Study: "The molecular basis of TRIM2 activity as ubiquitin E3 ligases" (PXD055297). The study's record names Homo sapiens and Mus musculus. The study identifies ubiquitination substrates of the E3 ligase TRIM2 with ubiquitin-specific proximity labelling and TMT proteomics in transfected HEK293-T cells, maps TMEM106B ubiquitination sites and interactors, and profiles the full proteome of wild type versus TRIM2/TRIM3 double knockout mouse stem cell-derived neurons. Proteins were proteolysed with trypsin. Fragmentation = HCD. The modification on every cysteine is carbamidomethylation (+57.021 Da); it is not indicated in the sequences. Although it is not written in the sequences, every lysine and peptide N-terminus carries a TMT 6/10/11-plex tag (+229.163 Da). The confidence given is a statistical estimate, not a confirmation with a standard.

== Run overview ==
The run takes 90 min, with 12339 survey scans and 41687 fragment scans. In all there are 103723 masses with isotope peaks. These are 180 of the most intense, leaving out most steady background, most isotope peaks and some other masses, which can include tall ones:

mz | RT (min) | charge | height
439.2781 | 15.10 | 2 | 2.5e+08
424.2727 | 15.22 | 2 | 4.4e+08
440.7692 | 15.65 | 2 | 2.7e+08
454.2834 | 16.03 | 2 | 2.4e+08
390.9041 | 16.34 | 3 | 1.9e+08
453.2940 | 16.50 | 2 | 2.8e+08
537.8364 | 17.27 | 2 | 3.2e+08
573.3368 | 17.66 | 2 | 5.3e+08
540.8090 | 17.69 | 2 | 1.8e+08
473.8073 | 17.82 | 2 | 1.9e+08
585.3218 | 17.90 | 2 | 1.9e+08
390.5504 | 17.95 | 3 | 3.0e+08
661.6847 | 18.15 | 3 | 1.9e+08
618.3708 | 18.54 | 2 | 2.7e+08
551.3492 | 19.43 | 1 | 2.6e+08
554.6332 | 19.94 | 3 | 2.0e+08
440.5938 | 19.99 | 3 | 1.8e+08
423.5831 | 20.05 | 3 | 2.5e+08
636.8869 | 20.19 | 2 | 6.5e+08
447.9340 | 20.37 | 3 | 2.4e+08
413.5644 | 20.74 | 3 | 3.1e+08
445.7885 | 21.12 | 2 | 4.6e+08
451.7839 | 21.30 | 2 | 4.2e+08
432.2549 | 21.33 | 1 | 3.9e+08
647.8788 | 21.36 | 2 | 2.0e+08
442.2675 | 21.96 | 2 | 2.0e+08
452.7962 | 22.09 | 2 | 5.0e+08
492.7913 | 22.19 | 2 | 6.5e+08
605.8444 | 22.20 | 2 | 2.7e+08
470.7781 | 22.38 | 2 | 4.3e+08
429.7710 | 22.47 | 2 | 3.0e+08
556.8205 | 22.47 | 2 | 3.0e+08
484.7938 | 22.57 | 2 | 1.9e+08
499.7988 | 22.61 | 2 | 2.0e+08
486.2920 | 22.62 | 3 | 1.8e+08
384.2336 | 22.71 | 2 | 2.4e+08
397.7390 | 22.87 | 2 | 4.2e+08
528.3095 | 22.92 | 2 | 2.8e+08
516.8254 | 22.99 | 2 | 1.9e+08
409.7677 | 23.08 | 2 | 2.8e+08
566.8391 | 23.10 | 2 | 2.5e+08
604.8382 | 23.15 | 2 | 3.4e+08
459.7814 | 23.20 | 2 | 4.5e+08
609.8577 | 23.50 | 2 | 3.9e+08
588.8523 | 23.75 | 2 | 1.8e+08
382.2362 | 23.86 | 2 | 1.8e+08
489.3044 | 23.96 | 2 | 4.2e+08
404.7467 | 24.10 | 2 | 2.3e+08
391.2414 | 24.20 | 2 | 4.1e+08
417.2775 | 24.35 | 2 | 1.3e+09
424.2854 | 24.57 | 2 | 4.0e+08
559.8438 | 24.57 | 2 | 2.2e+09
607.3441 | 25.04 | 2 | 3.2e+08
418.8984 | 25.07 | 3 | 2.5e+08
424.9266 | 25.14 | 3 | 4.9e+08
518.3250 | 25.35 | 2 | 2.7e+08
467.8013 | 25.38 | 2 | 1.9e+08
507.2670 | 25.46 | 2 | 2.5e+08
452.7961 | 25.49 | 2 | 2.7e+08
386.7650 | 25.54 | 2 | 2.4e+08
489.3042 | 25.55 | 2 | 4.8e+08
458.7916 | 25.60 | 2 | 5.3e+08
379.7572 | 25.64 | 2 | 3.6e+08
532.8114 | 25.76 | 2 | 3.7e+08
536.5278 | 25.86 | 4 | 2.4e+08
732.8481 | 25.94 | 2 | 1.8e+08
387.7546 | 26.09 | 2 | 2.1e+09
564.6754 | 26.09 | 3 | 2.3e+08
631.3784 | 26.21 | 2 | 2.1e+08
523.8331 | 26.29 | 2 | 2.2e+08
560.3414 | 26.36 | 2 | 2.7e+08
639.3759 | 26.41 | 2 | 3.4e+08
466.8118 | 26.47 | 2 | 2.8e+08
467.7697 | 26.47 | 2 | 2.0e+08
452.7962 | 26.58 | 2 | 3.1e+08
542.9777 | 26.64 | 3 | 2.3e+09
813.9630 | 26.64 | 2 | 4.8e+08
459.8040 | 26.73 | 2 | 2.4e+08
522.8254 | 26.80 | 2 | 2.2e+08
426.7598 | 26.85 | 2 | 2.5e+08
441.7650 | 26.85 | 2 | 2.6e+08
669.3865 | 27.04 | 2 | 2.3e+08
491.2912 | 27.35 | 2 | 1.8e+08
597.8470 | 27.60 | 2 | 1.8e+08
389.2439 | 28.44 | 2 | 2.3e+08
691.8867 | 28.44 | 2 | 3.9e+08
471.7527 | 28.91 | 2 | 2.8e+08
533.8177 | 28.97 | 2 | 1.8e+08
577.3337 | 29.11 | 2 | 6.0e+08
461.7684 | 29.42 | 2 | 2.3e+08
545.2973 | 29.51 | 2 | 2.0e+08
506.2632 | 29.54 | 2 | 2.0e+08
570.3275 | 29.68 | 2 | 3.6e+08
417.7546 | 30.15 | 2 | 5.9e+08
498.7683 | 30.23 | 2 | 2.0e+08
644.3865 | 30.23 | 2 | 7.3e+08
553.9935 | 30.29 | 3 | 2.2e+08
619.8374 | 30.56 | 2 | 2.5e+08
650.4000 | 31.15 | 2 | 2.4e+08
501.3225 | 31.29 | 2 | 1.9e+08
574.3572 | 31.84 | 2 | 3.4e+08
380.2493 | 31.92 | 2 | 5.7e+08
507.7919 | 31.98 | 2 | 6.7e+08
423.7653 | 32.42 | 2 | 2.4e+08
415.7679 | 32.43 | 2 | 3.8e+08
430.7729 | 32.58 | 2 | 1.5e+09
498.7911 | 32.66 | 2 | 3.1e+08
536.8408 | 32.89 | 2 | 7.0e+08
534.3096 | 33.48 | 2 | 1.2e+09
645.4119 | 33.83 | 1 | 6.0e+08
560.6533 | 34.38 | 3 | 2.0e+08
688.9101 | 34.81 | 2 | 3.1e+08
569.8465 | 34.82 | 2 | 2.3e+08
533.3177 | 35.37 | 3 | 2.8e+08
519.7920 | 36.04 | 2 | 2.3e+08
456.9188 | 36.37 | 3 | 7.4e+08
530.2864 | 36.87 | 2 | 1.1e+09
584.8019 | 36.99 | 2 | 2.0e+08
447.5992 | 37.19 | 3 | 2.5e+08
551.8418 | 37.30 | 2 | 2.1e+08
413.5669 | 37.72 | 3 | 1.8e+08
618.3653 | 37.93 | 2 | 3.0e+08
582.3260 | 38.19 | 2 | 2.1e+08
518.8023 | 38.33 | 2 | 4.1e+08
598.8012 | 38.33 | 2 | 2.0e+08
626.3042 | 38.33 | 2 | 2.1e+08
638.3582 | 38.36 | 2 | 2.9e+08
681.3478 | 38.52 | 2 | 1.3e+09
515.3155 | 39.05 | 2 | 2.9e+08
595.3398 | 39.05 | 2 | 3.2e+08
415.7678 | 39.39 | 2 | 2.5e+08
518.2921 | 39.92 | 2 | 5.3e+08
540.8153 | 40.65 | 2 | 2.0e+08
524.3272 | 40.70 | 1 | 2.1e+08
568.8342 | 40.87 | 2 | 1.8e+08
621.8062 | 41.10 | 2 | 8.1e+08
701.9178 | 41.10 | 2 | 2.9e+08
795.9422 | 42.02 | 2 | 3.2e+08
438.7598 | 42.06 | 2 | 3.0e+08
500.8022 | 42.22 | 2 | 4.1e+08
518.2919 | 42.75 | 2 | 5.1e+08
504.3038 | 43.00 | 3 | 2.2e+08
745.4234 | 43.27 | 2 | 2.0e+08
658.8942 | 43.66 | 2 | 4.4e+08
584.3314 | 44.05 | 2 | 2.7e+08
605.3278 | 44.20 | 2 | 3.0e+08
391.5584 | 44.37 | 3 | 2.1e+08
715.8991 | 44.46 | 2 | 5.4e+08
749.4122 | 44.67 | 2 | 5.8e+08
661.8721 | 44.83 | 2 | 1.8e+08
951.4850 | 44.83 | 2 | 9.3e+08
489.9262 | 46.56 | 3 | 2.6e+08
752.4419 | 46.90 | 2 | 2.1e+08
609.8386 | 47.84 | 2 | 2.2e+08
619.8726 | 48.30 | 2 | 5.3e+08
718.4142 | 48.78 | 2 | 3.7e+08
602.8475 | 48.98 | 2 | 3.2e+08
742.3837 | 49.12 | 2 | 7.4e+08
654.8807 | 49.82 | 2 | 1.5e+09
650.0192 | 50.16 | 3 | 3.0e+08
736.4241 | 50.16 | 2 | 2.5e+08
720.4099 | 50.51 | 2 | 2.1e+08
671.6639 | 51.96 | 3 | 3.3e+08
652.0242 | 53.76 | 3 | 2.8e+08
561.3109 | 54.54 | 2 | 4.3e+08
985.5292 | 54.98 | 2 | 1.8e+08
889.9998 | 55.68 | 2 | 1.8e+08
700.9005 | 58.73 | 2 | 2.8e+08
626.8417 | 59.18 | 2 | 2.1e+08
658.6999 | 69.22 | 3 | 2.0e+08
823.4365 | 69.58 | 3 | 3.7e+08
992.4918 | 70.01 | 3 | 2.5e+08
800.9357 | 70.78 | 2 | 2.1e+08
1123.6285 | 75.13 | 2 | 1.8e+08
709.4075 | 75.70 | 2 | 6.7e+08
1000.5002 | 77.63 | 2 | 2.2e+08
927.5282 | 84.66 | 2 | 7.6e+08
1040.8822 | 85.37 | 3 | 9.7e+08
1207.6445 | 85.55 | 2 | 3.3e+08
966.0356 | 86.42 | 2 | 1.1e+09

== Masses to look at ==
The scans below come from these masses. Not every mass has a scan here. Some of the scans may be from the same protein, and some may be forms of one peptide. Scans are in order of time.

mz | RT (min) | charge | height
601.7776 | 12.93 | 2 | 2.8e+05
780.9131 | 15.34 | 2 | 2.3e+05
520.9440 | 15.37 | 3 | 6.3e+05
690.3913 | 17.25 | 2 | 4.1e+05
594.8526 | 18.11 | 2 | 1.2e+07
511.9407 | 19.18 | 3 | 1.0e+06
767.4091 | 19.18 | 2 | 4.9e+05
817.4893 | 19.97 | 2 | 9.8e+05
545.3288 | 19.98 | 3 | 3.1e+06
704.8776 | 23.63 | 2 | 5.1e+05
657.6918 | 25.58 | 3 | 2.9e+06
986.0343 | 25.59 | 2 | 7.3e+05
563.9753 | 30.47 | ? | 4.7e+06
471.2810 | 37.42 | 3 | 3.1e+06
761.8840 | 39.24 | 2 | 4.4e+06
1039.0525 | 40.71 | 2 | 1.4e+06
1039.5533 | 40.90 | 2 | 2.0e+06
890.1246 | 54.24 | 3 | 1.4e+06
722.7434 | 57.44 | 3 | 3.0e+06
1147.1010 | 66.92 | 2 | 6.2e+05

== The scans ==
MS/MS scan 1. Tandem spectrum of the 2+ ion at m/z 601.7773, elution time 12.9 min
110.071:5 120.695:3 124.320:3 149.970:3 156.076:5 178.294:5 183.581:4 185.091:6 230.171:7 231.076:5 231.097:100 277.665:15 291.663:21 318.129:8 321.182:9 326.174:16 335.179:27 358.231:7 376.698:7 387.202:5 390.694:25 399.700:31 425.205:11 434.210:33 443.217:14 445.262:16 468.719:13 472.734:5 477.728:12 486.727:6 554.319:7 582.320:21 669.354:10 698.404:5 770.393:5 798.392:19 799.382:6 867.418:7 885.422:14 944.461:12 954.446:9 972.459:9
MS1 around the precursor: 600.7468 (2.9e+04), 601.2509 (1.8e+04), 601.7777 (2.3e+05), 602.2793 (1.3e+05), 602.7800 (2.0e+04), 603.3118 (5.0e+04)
Sequences that fit:
- QSHSESSPD (0.99)
Peak annotations: immonium H = 110.071 | internal SP = 185.091 | intact tag = 230.171 | y2 = 231.097 | y3 = 318.129 | b4-H2O(2+) = 326.174 | b4(2+) = 335.179 | b1 = 358.231 | b5-H2O(2+) = 390.694 | b5(2+) = 399.700 | b6-H2O(2+) = 434.210 | b6(2+) = 443.217 | b2 = 445.262 | b7-H2O(2+) = 477.728 | b7(2+) = 486.727 | a3 = 554.319 | b3 = 582.320 | b4 = 669.354 | a5 = 770.393 | b5 = 798.392 | b6-H2O = 867.418 | b6 = 885.422 | a7 = 944.461 | b7-H2O = 954.446 | b7 = 972.459

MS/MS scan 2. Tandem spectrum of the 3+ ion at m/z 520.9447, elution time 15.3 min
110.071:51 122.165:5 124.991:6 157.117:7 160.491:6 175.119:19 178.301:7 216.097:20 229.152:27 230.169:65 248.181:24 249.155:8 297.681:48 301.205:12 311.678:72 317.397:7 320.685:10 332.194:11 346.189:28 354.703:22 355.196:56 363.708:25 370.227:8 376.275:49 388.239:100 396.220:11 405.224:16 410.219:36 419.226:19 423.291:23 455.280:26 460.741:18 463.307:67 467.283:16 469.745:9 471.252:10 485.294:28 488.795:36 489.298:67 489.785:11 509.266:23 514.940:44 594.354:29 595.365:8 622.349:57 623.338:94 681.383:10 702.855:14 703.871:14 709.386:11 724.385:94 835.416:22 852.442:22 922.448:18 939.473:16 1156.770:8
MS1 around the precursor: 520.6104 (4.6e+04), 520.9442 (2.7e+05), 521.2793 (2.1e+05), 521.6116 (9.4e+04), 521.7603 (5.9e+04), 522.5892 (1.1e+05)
Sequences that fit:
- ASPHSQTCSK (0.99)
Peak annotations: immonium H = 110.071 | internal SQ = 216.097 | intact tag = 230.169 | b1 = 301.205 | b4(2+) = 311.678 | b5-H2O(2+) = 346.189 | b5(2+) = 355.196 | b2-H2O = 370.227 | y1 = 376.275 | b2 = 388.239 | b6-H2O(2+) = 410.219 | b6(2+) = 419.226 | b7-H2O(2+) = 460.741 | y2 = 463.307 | b3-H2O = 467.283 | b7(2+) = 469.745 | b3 = 485.294 | p-H2O(3+) = 514.940 | a4 = 594.354 | b4 = 622.349 | y3 = 623.338 | a5 = 681.383 | b5 = 709.386 | y4 = 724.385 | y5-NH3 = 835.416 | y5 = 852.442 | y6-NH3 = 922.448 | y6 = 939.473

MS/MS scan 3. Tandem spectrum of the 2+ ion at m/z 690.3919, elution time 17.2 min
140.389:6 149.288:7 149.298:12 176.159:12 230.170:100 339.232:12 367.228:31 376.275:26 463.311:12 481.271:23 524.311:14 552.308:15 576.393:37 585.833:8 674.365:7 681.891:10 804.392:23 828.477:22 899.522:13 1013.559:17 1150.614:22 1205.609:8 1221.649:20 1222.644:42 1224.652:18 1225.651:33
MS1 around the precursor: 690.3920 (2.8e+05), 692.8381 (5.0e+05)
Sequences that fit:
- HNAHDLSK (0.99)
Peak annotations: intact tag = 230.170 | a1 = 339.232 | b1 = 367.228 | y1 = 376.275 | y2 = 463.311 | b2 = 481.271 | a3 = 524.311 | b3 = 552.308 | y3 = 576.393 | b5 = 804.392 | y5 = 828.477 | y6 = 899.522 | y7 = 1013.559

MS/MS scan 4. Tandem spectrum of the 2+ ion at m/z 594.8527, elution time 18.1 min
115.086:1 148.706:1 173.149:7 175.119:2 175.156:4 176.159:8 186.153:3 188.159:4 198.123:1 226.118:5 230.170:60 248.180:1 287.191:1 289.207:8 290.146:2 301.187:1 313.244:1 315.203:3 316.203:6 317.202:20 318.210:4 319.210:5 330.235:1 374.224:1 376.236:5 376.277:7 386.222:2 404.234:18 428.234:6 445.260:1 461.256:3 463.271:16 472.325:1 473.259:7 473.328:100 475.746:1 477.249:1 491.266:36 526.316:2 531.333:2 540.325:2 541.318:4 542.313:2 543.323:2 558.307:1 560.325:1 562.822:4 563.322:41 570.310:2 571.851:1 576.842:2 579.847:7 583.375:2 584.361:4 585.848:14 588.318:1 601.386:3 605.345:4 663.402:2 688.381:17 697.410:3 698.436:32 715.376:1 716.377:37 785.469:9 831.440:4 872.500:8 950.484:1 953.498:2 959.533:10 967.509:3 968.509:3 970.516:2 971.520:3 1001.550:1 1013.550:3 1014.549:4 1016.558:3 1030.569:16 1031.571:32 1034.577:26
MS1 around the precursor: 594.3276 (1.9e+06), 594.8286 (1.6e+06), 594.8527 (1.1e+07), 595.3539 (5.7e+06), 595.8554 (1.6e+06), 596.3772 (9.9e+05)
Sequences that fit:
- SSSPQPK (0.99)
Peak annotations: internal PQ-CO = 198.123 | internal PQ = 226.118 | intact tag = 230.170 | a1 = 289.207 | b1 = 317.202 | a2 = 376.236 | y1 = 376.277 | b2-H2O = 386.222 | b2 = 404.234 | a3 = 463.271 | b3-H2O = 473.259 | y2 = 473.328 | b3 = 491.266 | a4 = 560.325 | b4-H2O = 570.310 | y3-H2O = 583.375 | y3-NH3 = 584.361 | p-H2O(2+) = 585.848 | b4 = 588.318 | y3 = 601.386 | a5 = 688.381 | y4 = 698.436 | b5 = 716.377 | y5 = 785.469 | y6 = 872.500

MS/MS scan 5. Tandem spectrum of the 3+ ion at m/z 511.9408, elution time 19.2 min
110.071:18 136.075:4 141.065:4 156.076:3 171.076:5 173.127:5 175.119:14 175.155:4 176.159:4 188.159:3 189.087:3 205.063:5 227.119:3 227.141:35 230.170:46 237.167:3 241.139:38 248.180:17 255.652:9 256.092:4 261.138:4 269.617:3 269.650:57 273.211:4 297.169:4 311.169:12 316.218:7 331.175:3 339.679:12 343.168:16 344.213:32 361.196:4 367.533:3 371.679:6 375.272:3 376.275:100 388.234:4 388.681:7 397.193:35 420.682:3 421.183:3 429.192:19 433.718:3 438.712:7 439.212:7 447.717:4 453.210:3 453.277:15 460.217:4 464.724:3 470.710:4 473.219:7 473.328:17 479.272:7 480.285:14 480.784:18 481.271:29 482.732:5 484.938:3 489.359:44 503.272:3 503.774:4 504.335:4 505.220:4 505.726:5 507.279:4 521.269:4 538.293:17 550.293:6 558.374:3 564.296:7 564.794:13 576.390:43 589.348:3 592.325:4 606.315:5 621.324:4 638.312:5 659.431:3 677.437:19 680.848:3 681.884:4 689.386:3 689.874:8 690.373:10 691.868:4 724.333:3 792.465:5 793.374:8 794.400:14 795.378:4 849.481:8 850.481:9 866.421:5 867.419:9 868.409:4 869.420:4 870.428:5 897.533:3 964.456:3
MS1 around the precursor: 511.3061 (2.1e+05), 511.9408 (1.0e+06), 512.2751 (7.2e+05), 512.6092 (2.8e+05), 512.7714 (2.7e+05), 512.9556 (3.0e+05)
Sequences that fit:
- NHGM[+15.9949]GDTSIK (0.99)
Peak annotations: immonium H = 110.071 | internal TS-H2O = 171.076 | internal TS = 189.087 | internal GM[+15.9949] = 205.063 | intact tag = 230.170 | b2(2+) = 241.139 | b3-NH3(2+) = 261.138 | b3(2+) = 269.650 | a1 = 316.218 | b4(2+) = 343.168 | b1 = 344.213 | b5(2+) = 371.679 | y1 = 376.275 | b6-NH3(2+) = 420.682 | b6(2+) = 429.192 | a2 = 453.277 | b7-H2O(2+) = 470.710 | b2 = 481.271 | y2 = 489.359 | b3-NH3 = 521.269 | b3 = 538.293 | y3 = 576.390 | y4-H2O = 659.431 | y4 = 677.437 | b5-H2O = 724.333 | y5 = 792.465 | b6-CH4SO = 793.374 | y6 = 849.481

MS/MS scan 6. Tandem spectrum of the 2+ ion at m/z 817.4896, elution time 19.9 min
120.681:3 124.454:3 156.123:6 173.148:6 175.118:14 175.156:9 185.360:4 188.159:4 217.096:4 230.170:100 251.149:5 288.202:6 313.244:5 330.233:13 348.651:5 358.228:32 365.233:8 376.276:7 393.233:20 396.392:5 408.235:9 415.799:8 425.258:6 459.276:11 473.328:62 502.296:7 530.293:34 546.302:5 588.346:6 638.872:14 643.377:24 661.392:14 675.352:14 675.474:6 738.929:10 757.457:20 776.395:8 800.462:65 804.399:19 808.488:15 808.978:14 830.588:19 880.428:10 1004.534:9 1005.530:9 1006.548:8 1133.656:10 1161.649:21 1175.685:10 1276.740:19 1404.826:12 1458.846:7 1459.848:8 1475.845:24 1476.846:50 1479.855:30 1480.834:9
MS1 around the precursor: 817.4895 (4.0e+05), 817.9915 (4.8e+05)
Sequences that fit:
- QTSEEKPK (0.99)
Peak annotations: intact tag = 230.170 | a1 = 330.233 | b1 = 358.228 | y1 = 376.276 | b2 = 459.276 | y2 = 473.328 | b3 = 546.302 | y6(2+) = 588.346 | y7(2+) = 638.872 | b4 = 675.352 | a5 = 776.395 | b5 = 804.399 | p-H2O(2+) = 808.488 | p-NH3(2+) = 808.978 | y3 = 830.588 | a6 = 1133.656 | b6 = 1161.649 | y6 = 1175.685 | y7 = 1276.740

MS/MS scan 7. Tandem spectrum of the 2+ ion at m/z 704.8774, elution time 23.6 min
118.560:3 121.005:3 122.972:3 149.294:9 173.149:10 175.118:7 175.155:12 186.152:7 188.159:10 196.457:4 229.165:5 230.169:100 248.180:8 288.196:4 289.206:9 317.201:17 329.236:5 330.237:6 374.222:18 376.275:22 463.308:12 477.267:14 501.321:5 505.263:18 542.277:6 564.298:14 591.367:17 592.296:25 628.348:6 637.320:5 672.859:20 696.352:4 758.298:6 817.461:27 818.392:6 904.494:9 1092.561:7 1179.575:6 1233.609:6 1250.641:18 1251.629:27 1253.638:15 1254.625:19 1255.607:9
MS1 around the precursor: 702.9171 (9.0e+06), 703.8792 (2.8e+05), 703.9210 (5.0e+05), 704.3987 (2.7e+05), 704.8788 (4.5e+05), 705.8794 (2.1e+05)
Sequences that fit:
- SGMSPEQSK (0.99)
Peak annotations: intact tag = 230.169 | a1 = 289.206 | b1 = 317.201 | b2 = 374.222 | y1 = 376.275 | y2 = 463.308 | a3 = 477.267 | b3 = 505.263 | a4 = 564.298 | y3 = 591.367 | b4 = 592.296 | y5 = 817.461 | b6 = 818.392 | y6 = 904.494 | y8 = 1092.561

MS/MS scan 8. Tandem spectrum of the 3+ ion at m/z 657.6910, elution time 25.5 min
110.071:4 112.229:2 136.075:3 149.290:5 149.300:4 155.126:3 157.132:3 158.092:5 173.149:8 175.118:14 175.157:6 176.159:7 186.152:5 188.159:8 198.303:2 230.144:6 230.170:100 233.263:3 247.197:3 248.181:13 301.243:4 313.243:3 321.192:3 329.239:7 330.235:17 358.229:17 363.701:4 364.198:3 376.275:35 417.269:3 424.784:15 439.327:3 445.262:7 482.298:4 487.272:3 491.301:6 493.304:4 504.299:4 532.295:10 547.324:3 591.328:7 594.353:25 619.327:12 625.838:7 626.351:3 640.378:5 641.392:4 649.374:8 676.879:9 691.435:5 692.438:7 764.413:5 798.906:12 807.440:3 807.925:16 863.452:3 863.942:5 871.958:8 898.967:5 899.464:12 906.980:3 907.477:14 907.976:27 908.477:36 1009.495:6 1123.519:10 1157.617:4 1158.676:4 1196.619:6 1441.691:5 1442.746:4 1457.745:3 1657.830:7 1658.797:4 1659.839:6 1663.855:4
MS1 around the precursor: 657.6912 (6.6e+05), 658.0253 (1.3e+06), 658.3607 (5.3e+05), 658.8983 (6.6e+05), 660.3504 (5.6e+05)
Sequences that fit:
- QSSSPYEDKDK (0.99)
Peak annotations: immonium Y = 136.075 | intact tag = 230.170 | a1 = 330.235 | b1 = 358.229 | y1 = 376.275 | a2 = 417.269 | y3(2+) = 424.784 | b2 = 445.262 | y4(2+) = 482.298 | y2 = 491.301 | a3 = 504.299 | b3 = 532.295 | a4 = 591.328 | b4 = 619.327 | y7(2+) = 676.879 | y10-NH3(2+) = 798.906 | b8 = 1123.519

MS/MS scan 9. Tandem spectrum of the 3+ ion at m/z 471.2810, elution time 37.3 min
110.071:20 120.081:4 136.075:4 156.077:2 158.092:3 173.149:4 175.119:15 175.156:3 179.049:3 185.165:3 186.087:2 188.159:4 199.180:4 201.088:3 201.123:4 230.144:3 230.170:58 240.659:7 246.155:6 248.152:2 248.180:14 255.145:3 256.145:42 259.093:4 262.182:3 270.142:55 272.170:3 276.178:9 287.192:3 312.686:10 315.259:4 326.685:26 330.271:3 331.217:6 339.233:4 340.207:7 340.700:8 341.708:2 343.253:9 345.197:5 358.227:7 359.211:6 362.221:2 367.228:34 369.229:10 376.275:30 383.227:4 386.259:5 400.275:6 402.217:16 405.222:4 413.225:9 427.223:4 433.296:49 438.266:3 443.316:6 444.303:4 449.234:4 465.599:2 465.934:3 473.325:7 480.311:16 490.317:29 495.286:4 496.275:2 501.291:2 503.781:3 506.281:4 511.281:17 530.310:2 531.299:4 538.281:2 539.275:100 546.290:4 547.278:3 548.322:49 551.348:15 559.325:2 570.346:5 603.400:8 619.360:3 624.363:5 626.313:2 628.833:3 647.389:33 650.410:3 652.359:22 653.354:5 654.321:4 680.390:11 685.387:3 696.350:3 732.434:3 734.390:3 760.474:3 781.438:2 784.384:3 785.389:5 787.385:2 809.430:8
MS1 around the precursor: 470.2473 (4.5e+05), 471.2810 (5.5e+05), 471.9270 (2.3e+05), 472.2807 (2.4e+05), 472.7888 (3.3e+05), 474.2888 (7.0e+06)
Sequences that fit:
- HLAEELNK (0.99)
Peak annotations: immonium H = 110.071 | intact tag = 230.170 | b2(2+) = 240.659 | b3(2+) = 276.178 | a1 = 339.233 | b4(2+) = 340.700 | b1 = 367.228 | y1 = 376.275 | b5(2+) = 405.222 | b2 = 480.311 | y2 = 490.317 | b3 = 551.348 | y3 = 603.400 | b4 = 680.390 | a5 = 781.438 | b5 = 809.430

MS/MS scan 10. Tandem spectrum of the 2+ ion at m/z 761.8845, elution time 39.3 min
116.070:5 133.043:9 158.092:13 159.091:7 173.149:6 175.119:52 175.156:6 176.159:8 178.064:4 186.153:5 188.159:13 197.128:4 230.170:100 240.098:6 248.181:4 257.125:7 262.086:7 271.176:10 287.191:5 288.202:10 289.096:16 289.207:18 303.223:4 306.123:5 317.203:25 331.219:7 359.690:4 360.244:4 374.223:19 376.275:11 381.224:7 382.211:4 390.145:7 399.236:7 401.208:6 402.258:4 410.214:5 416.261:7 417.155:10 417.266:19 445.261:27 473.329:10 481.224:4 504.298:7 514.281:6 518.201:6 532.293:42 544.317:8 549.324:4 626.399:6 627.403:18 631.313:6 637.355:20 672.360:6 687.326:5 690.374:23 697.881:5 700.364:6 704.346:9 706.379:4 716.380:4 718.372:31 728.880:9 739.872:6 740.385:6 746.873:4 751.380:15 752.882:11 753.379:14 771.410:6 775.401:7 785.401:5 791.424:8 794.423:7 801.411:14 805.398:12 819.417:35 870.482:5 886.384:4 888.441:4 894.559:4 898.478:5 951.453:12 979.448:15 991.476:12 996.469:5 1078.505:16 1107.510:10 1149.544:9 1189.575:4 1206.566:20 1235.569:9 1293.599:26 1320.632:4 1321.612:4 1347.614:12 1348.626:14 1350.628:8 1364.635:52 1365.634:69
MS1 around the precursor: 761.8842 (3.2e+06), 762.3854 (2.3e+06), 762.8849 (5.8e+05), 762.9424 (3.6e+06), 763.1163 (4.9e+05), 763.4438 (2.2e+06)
Sequences that fit:
- SGASWTCQQLR (0.99)
Peak annotations: immonium C(cam) = 133.043 | y1-NH3 = 158.092 | immonium W = 159.091 | y1 = 175.119 | intact tag = 230.170 | internal QQ = 257.125 | internal TC = 262.086 | y2-NH3 = 271.176 | y2 = 288.202 | internal CQ = 289.096 | a1 = 289.207 | b1 = 317.203 | b2 = 374.223 | internal TCQ = 390.145 | y3-NH3 = 399.236 | y3 = 416.261 | internal CQQ = 417.155 | a3 = 417.266 | b3 = 445.261 | a4 = 504.298 | b4-H2O = 514.281 | internal TCQQ = 518.201 | b4 = 532.293 | y4 = 544.317 | y5-NH3 = 687.326 | a5 = 690.374 | b5-H2O = 700.364 | y5 = 704.346 | b5 = 718.372 | p-H2O(2+) = 752.882 | p-H2O(2+) 13C = 753.379 | a6 = 791.424 | b6-H2O = 801.411 | y6 = 805.398 | b6 = 819.417 | a7 = 951.453 | b7 = 979.448 | y7 = 991.476 | y8 = 1078.505 | b8 = 1107.510 | y9 = 1149.544 | y10 = 1206.566 | b9 = 1235.569

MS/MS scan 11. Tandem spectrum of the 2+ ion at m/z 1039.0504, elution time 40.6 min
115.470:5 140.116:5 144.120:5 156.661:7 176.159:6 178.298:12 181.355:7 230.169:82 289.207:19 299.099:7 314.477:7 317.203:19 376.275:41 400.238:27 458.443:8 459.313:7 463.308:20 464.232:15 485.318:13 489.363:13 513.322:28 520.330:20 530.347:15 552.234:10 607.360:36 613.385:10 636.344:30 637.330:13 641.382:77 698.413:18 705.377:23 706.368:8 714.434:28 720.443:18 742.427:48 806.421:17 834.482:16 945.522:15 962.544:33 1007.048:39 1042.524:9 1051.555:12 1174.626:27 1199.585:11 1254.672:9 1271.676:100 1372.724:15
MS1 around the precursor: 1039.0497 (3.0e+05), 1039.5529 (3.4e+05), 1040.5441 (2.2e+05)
Sequences that fit:
- SM[+15.9949]LQTPPDQNLSGSK (0.99)
Peak annotations: intact tag = 230.169 | a1 = 289.207 | b1 = 317.203 | y1 = 376.275 | b2-CH4SO = 400.238 | y2 = 463.308 | b2 = 464.232 | b3-CH4SO = 513.322 | y3 = 520.330 | y4 = 607.360 | y10(2+) = 636.344 | b4-CH4SO = 641.382 | b4 = 705.377 | y5 = 720.443 | b5-CH4SO = 742.427 | b5 = 806.421 | y6 = 834.482 | y7-NH3 = 945.522 | y7 = 962.544 | p-CH4SO(2+) = 1007.048 | b8-CH4SO = 1051.555 | y9 = 1174.626 | y10 = 1271.676 | y11 = 1372.724

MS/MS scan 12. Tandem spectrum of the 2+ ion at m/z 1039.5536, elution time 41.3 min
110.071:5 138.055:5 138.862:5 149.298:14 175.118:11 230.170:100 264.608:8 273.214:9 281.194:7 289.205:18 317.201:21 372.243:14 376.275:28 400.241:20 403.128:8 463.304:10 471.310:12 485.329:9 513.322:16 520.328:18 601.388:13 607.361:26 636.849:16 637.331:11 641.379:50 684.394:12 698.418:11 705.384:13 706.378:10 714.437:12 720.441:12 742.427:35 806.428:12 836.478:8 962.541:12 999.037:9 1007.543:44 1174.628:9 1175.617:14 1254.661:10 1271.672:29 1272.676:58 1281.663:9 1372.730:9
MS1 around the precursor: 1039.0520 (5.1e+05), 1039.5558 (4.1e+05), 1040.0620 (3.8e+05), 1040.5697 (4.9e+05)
Sequences that fit:
- SM[+15.9949]LQTPPDQNLSGSK via the M+1 peak (0.99)
Peak annotations: intact tag = 230.170 | a1 = 289.205 | b1 = 317.201 | y1 = 376.275 | b2-CH4SO = 400.241 | y2 = 463.304 | b3-CH4SO = 513.322 | y3 = 520.328 | y4 = 607.361 | b4-CH4SO = 641.379 | b4 = 705.384 | y5 = 720.441 | b5-CH4SO = 742.427 | b5 = 806.428 | y7 = 962.541 | y9 = 1174.628 | y10-NH3 = 1254.661 | y10 = 1271.672 | y10 13C = 1272.676 | y11 = 1372.730

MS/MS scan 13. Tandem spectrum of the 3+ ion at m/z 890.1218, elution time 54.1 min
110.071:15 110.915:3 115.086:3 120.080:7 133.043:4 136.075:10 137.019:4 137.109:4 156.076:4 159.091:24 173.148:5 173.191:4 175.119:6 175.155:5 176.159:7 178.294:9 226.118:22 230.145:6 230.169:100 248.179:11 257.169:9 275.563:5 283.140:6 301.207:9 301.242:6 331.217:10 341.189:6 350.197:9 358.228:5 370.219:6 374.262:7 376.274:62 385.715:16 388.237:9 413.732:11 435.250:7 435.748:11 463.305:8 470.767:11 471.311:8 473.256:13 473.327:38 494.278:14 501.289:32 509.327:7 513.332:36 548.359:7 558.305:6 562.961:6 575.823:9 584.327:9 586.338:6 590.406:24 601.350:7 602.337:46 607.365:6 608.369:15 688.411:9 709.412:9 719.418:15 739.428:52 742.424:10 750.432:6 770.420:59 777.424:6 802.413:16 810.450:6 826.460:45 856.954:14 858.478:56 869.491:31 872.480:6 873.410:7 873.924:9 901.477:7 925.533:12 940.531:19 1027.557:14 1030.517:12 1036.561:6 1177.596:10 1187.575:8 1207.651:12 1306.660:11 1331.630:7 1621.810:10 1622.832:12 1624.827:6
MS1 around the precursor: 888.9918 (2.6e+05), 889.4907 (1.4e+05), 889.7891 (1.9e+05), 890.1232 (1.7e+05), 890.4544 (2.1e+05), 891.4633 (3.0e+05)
Sequences that fit:
- AAETPAVASCWSGPQVSPEHK via the M+1 peak (0.99)
Peak annotations: immonium H = 110.071 | immonium C(cam) = 133.043 | immonium W = 159.091 | internal PQ = 226.118 | intact tag = 230.169 | y2(2+) = 257.169 | internal GPQ = 283.140 | b1 = 301.207 | y4(2+) = 370.219 | y1 = 376.274 | y5(2+) = 413.732 | b3 = 501.289 | y2 = 513.332 | y8(2+) = 575.823 | b4-H2O = 584.327 | b4 = 602.337 | y4 = 739.428 | a6 = 742.424 | b6 = 770.420 | y5 = 826.460 | b7 = 869.491 | y6 = 925.533 | b8 = 940.531 | b9 = 1027.557 | y7-NH3 = 1036.561 | b10 = 1187.575 | y9 = 1207.651

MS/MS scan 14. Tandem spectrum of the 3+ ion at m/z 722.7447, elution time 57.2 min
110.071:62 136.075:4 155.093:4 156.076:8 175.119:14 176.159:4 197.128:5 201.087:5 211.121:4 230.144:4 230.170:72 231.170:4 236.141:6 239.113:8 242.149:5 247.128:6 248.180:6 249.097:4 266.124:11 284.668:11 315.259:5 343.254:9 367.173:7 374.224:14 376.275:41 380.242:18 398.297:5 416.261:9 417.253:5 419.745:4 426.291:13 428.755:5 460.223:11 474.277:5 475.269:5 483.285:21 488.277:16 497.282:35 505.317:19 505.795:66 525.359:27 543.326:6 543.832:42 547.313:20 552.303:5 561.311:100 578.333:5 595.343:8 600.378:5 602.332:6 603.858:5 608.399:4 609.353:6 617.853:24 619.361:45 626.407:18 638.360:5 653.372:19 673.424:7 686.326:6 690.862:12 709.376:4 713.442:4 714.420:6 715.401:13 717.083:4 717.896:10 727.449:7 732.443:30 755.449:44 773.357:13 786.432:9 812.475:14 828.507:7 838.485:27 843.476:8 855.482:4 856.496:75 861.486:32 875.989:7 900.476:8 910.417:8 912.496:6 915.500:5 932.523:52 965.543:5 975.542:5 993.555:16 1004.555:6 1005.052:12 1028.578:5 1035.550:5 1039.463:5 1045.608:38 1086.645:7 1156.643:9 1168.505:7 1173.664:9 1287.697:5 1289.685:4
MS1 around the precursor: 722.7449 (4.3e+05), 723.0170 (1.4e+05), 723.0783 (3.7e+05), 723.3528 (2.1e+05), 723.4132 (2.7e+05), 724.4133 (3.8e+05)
Sequences that fit:
- PVVTETHQLAELNEK (0.99)
Peak annotations: immonium H = 110.071 | internal AE = 201.087 | internal TH-CO = 211.121 | intact tag = 230.170 | intact tag 13C = 231.170 | internal TH = 239.113 | internal QL = 242.149 | internal HQ = 266.124 | internal THQ = 367.173 | y1 = 376.275 | a2 = 398.297 | b2 = 426.291 | b7-H2O(2+) = 488.277 | b7(2+) = 497.282 | y2 = 505.317 | b3 = 525.359 | b8-H2O(2+) = 552.303 | b8(2+) = 561.311 | y8-H2O(2+) = 578.333 | y3-NH3 = 602.332 | b4-H2O = 608.399 | b9(2+) = 617.853 | y3 = 619.361 | b4 = 626.407 | b10(2+) = 653.372 | b11-NH3(2+) = 709.376 | b11(2+) = 717.896 | y4 = 732.443 | b5 = 755.449 | a6 = 828.507 | b6-H2O = 838.485 | y5-H2O = 843.476 | b6 = 856.496 | y5 = 861.486 | y6-NH3 = 915.500 | y6 = 932.523 | b7-H2O = 975.542 | b7 = 993.555 | y7-NH3 = 1028.578 | y7 = 1045.608 | y8-NH3 = 1156.643 | y8 = 1173.664

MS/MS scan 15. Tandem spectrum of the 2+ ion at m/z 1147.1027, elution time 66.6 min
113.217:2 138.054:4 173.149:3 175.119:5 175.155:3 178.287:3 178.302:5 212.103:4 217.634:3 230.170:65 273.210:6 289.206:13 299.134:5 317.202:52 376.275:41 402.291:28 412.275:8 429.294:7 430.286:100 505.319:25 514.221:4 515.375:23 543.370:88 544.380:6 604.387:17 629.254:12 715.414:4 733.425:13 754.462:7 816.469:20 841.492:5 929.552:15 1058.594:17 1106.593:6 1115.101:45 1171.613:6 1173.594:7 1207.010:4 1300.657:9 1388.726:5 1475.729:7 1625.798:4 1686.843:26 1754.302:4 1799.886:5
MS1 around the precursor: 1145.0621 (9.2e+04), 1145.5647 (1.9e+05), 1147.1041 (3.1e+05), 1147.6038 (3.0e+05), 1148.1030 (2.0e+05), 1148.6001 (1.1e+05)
Sequences that fit:
- SLLPNSSQDELM[+15.9949]EVEK (0.99)
Peak annotations: internal PN = 212.103 | intact tag = 230.170 | a1 = 289.206 | internal PNS = 299.134 | b1 = 317.202 | y1 = 376.275 | a2 = 402.291 | b2-H2O = 412.275 | b2 = 430.286 | y2 = 505.319 | a3 = 515.375 | b3 = 543.370 | y3 = 604.387 | internal PNSSQD = 629.254 | y4-H2O = 715.414 | y4 = 733.425 | b5 = 754.462 | y5-CH4SO = 816.469 | b6 = 841.492 | y6-CH4SO = 929.552 | y7-CH4SO = 1058.594 | p-CH4SO(2+) = 1115.101 | b9 = 1171.613 | b10 = 1300.657 | y13-CH4SO = 1686.843

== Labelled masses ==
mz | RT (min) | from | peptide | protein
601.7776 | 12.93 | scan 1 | QSHSESSPD | Srrm2
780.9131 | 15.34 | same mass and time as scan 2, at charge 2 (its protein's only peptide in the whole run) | ASPHSQTCSK | Epha5 (rests on one peptide)
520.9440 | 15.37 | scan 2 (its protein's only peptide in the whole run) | ASPHSQTCSK | Epha5 (rests on one peptide)
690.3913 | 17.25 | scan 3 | HNAHDLSK | Stag2
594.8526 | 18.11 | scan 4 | SSSPQPK | Srrm2 (or a close relative)
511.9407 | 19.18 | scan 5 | NHGM[+15.9949]GDTSIK | Dgcr8
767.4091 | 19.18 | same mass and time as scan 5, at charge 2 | NHGM[+15.9949]GDTSIK | Dgcr8
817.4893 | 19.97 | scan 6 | QTSEEKPK | Dgcr8
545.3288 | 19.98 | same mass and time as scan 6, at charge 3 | QTSEEKPK | Dgcr8
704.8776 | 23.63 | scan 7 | SGMSPEQSK | Srrm2
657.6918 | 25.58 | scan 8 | QSSSPYEDKDK | Srrm2
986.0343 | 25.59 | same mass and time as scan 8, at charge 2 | QSSSPYEDKDK | Srrm2
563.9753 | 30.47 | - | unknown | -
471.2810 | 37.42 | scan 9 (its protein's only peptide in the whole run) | HLAEELNK | Pstk (rests on one peptide)
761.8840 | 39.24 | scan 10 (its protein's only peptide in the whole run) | SGASWTCQQLR | Mrpl47 (rests on one peptide)
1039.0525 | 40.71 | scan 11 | SM[+15.9949]LQTPPDQNLSGSK | Srrm2
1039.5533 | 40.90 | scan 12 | SM[+15.9949]LQTPPDQNLSGSK via the M+1 peak | Srrm2
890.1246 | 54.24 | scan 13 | AAETPAVASCWSGPQVSPEHK via the M+1 peak | Srrm2
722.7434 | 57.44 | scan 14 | PVVTETHQLAELNEK | Srrm2
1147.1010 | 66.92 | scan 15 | SLLPNSSQDELM[+15.9949]EVEK | Srrm2

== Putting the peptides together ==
- Scans 1, 4, 7, 8, 11, 12, 13, 14 and 15: 8 peptides of Serine/arginine repetitive matrix protein 2 (Srrm2, Q8BTI8). These scans cover residues 116-130, 330-340, 845-853, 886-892, 969-983, 1094-1102, 1188-1203 and 1253-1273 of its 2703 residues. 1 of the peptides could also come from a close relative.
- Scans 5 and 6: 2 peptides of Microprocessor complex subunit DGCR8 (Dgcr8, Q9EQM6). These scans cover residues 583-590 and 631-640 of its 773 residues.